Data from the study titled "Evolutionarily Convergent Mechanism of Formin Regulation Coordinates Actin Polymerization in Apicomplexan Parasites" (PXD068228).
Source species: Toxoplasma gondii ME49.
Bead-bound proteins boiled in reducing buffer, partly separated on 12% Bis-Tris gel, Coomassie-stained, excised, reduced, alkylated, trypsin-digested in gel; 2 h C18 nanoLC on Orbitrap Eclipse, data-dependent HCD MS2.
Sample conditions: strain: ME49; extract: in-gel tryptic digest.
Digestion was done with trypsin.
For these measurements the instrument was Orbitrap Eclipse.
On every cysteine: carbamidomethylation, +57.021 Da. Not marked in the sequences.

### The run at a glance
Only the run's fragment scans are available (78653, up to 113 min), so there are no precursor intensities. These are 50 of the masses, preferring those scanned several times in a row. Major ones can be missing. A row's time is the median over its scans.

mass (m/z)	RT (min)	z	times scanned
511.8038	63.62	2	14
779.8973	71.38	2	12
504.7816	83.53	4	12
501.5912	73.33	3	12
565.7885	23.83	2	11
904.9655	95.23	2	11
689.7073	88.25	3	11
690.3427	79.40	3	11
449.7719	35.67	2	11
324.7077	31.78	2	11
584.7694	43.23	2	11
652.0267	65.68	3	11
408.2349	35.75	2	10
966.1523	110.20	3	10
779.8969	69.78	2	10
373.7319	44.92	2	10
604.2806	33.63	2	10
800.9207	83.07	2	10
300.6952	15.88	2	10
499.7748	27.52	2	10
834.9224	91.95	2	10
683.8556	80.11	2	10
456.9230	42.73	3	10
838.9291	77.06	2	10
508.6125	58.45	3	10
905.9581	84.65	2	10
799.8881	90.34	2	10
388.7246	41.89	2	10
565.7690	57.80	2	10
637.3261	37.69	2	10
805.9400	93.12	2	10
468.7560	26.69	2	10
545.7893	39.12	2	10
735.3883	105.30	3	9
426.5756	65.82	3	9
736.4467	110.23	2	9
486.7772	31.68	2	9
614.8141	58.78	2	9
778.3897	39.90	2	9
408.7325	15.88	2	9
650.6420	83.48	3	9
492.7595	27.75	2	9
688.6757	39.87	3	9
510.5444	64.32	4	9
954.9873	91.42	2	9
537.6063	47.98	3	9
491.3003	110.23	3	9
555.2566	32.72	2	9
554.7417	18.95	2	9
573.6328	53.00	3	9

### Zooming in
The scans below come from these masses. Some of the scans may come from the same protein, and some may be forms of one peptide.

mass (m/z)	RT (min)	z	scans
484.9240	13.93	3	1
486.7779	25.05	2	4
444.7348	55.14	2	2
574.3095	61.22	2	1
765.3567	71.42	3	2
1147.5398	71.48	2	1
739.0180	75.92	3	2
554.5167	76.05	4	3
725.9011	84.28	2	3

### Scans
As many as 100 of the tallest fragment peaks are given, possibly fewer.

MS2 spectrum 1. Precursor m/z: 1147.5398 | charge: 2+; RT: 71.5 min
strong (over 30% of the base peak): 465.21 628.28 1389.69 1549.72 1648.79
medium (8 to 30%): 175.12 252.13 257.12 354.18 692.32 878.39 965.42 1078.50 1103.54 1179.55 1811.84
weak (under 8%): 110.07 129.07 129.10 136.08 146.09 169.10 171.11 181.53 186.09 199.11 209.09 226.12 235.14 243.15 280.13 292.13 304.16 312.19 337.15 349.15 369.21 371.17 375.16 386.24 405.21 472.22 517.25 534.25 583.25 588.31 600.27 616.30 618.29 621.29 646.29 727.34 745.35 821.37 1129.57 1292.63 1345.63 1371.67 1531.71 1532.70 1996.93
Interpretation: EPAGQYVCPLTLSGEASETER - high, 99%
Peak labels: 129.07 int(AG) | 136.08 Y immonium | 169.10 int(PA) | 175.12 y1 | 186.09 int(GQ) | 199.11 a2 | 209.09 b2-H2O | 226.12 int(PAG) | 257.12 int(AGQ) | 280.13 b3-H2O | 292.13 int(QY) | 304.16 y2 | 312.19 int(PLT) | 337.15 b4-H2O | 349.15 int(GQY) | 354.18 int(PAGQ) | 371.17 int(CPL) | 405.21 y3 | 465.21 b5-H2O | 472.22 int(CPLT) | 517.25 int(PAGQY) | 534.25 y4 | 618.29 a6 | 621.29 y5 | 628.28 b6-H2O | 646.29 b6 | 692.32 y6 | 727.34 b7-H2O | 745.35 b7 | 821.37 y7 | 878.39 y8 | 965.42 y9 | 1078.50 y10 | 1179.55 y11 | 1292.63 y12 | 1371.67 y13-H2O | 1389.69 y13 | 1531.71 y14-H2O | 1532.70 y14-NH3 | 1549.72 y14 | 1648.79 y15 | 1811.84 y16 | 1996.93 y18

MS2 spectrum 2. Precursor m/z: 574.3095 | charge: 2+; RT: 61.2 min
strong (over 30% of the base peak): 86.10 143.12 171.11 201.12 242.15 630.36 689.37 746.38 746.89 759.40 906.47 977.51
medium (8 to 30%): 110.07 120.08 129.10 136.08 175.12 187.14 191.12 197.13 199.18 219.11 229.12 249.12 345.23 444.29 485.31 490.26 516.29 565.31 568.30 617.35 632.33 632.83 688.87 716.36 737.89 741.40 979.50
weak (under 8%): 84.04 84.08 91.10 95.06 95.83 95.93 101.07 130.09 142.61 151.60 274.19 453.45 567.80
Interpretation: GLAFEGEVAVR - high, 99%
Peak labels: 84.04 E-H2O immonium | 86.10 L/I immonium | 120.08 F immonium | 143.12 a2 | 171.11 b2 | 175.12 y1 | 191.12 int(AF-CO) | 201.12 int(EV-CO) | 219.11 int(AF) | 229.12 int(EV) | 242.15 b3 | 274.19 y2 | 345.23 y3 | 444.29 y4 | 565.31 precursor-H2O++ | 630.36 y6 | 759.40 y7 | 906.47 y8 | 977.51 y9

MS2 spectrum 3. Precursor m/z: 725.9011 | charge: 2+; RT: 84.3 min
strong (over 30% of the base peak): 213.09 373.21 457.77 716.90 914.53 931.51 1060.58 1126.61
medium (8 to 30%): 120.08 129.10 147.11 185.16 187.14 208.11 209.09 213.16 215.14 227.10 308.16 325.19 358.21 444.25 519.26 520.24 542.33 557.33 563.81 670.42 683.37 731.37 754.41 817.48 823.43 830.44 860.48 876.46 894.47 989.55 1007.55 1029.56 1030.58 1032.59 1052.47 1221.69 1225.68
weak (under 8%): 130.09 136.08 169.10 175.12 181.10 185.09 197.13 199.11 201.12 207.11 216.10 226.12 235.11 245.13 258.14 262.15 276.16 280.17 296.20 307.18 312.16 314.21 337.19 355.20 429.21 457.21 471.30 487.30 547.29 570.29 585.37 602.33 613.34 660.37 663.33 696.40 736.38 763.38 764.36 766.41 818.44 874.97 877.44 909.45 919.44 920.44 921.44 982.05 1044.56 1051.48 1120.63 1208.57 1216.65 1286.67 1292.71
Interpretation: QPVPDPFLLAPEK - high, 99%
Peak labels: 120.08 F immonium | 129.10 y1-H2O | 130.09 y1-NH3 | 147.11 y1 | 169.10 int(AP) | 185.09 int(PD-CO) | 197.13 int(PV) | 199.11 int(PE-CO) | 208.11 b2-H2O | 209.09 b2-NH3 | 213.09 int(PD) | 226.12 b2 | 227.10 int(PE) | 245.13 int(PF) | 258.14 y2-H2O | 276.16 y2 | 307.18 b3-H2O | 308.16 b3-NH3 | 312.16 int(VPD) | 325.19 b3 | 355.20 y3-H2O | 358.21 int(PFL) | 373.21 y3 | 444.25 y4 | 457.21 int(PDPF) | 457.77 y8++ | 471.30 int(PFLL) | 519.26 b5-H2O | 520.24 b5-NH3 | 542.33 int(PFLLA) | 557.33 y5 | 563.81 y10++ | 570.29 int(PDPFL) | 613.34 y11++ | 670.42 y6 | 683.37 int(PDPFLL) | 716.90 precursor-H2O++ | 763.38 b7-H2O | 764.36 b7-NH3 | 817.48 y7 | 876.46 b8-H2O | 877.44 b8-NH3 | 894.47 b8 | 914.53 y8 | 989.55 b9-H2O | 1007.55 b9 | 1029.56 y9 | 1060.58 b10-H2O | 1126.61 y10 | 1225.68 y11 | 1286.67 b12-H2O

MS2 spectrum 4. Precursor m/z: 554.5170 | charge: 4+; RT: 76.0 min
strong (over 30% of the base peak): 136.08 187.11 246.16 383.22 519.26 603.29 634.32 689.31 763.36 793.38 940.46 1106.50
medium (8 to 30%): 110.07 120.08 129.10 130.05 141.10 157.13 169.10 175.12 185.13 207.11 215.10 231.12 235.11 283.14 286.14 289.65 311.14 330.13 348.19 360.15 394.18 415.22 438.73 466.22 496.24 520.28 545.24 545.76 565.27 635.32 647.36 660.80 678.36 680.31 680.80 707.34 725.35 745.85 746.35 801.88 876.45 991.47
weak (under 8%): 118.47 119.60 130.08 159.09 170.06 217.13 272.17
Interpretation: LAYFTELGDVDDLENHHAR - high, 99%
Peak labels: 110.07 H immonium | 120.08 F immonium | 136.08 Y immonium | 157.13 a2 | 175.12 y1 | 185.13 b2 | 187.11 int(DV-CO) | 207.11 int(AY-CO) | 215.10 int(DV) | 235.11 int(AY) | 246.16 y2 | 283.14 int(YF-CO) | 286.14 int(LGD) | 311.14 int(YF) | 330.13 int(DVD) | 348.19 b3 | 383.22 y3 | 438.73 y7++ | 496.24 y8++ | 520.28 y4 | 545.24 y9-NH3++ | 603.29 y10++ | 634.32 y5 | 660.80 y11++ | 680.31 y12-H2O++ | 680.80 y12-NH3++ | 689.31 y12++ | 707.34 b6-H2O | 725.35 b6 | 745.85 y13++ | 746.35 y6-NH3 | 763.36 y6 | 876.45 y7 | 991.47 y8 | 1106.50 y9

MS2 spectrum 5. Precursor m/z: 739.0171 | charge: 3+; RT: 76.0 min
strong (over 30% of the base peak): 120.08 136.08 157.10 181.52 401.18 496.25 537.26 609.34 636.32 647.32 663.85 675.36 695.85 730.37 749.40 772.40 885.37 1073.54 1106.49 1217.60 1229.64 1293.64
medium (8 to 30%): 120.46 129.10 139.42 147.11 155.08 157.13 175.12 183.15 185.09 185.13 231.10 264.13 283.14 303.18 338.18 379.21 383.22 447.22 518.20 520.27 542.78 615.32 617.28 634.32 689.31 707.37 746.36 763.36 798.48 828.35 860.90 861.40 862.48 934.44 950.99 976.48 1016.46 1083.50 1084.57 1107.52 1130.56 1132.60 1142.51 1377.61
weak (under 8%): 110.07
The same neutral mass as scan 4, in a different charge state and at about the same time. Recurring here: that scan's b2, y1, y3, y4, y5, y6, y9 and y12++.
Interpretation: LAYFTELGDVDDLENHHAR - high, 99%
Peak labels: 110.07 H immonium | 120.08 F immonium | 136.08 Y immonium | 157.13 a2 | 175.12 y1 | 185.13 b2 | 383.22 y3 | 520.27 y4 | 634.32 y5 | 689.31 y12++ | 763.36 y6 | 860.90 y15++ | 861.40 y15++ M+1 | 934.44 y16++ | 1106.49 y9 | 1377.61 y12
Likely also present: REDGPGSEGLSGPGFYLYTGR, charge 3, m/z 739.02; its peaks: 401.18 b3 | 496.25 y4 | 609.34 y5 | 772.40 y6 | 828.35 b8 | 885.37 b9 | 1073.54 y9 | 1130.56 y10 | 1142.51 b12 | 1217.60 y11

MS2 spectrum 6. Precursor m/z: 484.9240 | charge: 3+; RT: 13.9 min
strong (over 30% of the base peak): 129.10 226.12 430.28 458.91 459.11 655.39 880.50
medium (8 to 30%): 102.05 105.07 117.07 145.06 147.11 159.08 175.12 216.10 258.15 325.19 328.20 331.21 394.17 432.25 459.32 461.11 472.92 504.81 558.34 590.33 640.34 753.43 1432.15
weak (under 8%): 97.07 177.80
Interpretation: SGEGNKPQPQVVGR - high, 99%
Peak labels: 102.05 E immonium | 117.07 a2 | 145.06 b2 | 175.12 y1 | 226.12 int(PQ) | 325.19 int(PQV) | 328.20 y6++ | 331.21 y3 | 430.28 y4 | 504.81 y9++ | 558.34 y5 | 590.33 y11++ | 655.39 y6 | 880.50 y8

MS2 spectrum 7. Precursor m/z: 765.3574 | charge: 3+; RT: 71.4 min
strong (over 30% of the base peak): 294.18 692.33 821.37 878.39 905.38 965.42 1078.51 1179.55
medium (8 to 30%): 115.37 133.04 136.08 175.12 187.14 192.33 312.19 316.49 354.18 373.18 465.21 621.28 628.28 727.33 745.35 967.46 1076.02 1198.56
The same neutral mass as scan 1, in a different charge state and at about the same time. The peaks in common include scan 1's y1, y5, y6, y7, y8, y9, y10 and y11.
Interpretation: EPAGQYVCPLTLSGEASETER - high, 99%
Peak labels: 133.04 C(cam) immonium | 136.08 Y immonium | 175.12 y1 | 294.18 int(PLT-H2O) | 312.19 int(PLT) | 354.18 int(PAGQ) | 465.21 b5-H2O | 621.28 y5 | 628.28 b6-H2O | 692.33 y6 | 727.33 b7-H2O | 745.35 b7 | 821.37 y7 | 878.39 y8 | 905.38 b8 | 965.42 y9 | 1078.51 y10 | 1179.55 y11 | 1198.56 b11-H2O

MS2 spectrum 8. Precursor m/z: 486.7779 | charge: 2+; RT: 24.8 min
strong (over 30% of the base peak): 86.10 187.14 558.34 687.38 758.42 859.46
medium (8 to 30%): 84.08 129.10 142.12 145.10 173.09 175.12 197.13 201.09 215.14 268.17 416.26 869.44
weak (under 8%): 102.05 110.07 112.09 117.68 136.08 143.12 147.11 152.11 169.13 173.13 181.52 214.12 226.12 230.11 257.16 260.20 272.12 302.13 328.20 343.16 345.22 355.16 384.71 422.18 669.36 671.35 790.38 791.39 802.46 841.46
Interpretation: LTAEAAAAVR - high, 99%
Peak labels: 86.10 L/I immonium | 102.05 E immonium | 112.09 R-NH3 immonium | 145.10 int(TA-CO) | 173.09 int(TA) | 175.12 y1 | 187.14 a2 | 197.13 b2-H2O | 201.09 int(AE) | 214.12 int(AAA) | 215.14 b2 | 257.16 y2-NH3 | 268.17 b3-H2O | 272.12 int(AEA) | 302.13 int(TAE) | 328.20 y3-NH3 | 343.16 int(AEAA) | 345.22 y3 | 416.26 y4 | 558.34 y6 | 669.36 y7-H2O | 687.38 y7 | 758.42 y8 | 841.46 y9-H2O | 859.46 y9

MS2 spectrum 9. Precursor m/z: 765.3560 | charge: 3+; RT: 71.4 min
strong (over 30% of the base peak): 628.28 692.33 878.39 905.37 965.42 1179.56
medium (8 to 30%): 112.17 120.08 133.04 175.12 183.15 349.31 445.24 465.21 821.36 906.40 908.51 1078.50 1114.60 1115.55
The same precursor as scan 7 and at about the same time. Shared peaks include that scan's b8, y1, y6, y7, y8, y9, y10 and y11.
Interpretation: EPAGQYVCPLTLSGEASETER - fairly high, 90%
Peak labels: 133.04 C(cam) immonium | 175.12 y1 | 465.21 b5-H2O | 628.28 b6-H2O | 692.33 y6 | 821.36 y7 | 878.39 y8 | 905.37 b8 | 965.42 y9 | 1078.50 y10 | 1179.56 y11

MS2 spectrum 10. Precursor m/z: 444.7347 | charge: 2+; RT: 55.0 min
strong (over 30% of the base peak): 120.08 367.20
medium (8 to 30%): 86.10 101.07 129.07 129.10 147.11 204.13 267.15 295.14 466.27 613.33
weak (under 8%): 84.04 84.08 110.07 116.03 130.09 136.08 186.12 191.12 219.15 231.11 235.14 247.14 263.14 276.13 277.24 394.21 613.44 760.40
Interpretation: GAFFVYGK - high, 99%
Peak labels: 84.08 K-NH3 immonium | 101.07 a2 | 120.08 F immonium | 129.07 b2 | 129.10 y1-H2O | 130.09 y1-NH3 | 136.08 Y immonium | 147.11 y1 | 186.12 y2-H2O | 204.13 y2 | 219.15 int(FV-CO) | 235.14 int(VY-CO) | 247.14 int(FV) | 263.14 int(VY) | 267.15 int(FF-CO) | 276.13 b3 | 295.14 int(FF) | 367.20 y3 | 394.21 int(FFV) | 466.27 y4 | 613.33 y5 | 760.40 y6

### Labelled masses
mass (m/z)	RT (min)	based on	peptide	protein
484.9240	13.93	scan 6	SGEGNKPQPQVVGR	Membrane protein, putative (A0A125YM56)
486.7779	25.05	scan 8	LTAEAAAAVR	Membrane protein, putative (A0A125YM56)
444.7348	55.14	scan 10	GAFFVYGK	Membrane protein, putative (A0A125YM56)
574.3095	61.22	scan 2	GLAFEGEVAVR	Membrane protein, putative (A0A125YM56)
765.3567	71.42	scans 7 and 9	EPAGQYVCPLTLSGEASETER	Membrane protein, putative (A0A125YM56)
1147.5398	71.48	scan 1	EPAGQYVCPLTLSGEASETER	Membrane protein, putative (A0A125YM56)
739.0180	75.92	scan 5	LAYFTELGDVDDLENHHAR	Membrane protein, putative (A0A125YM56)
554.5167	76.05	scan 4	LAYFTELGDVDDLENHHAR	Membrane protein, putative (A0A125YM56)
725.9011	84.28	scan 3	QPVPDPFLLAPEK	Membrane protein, putative (A0A125YM56)

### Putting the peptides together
- Scans 1, 2, 3, 4, 5, 6, 7, 8, 9 and 10: 7 peptides of Membrane protein, putative (TGME49_310000, A0A125YM56). These scans cover residues 90-110, 141-150, 267-287, 311-321, 582-600 and 677-690 of its 719 residues.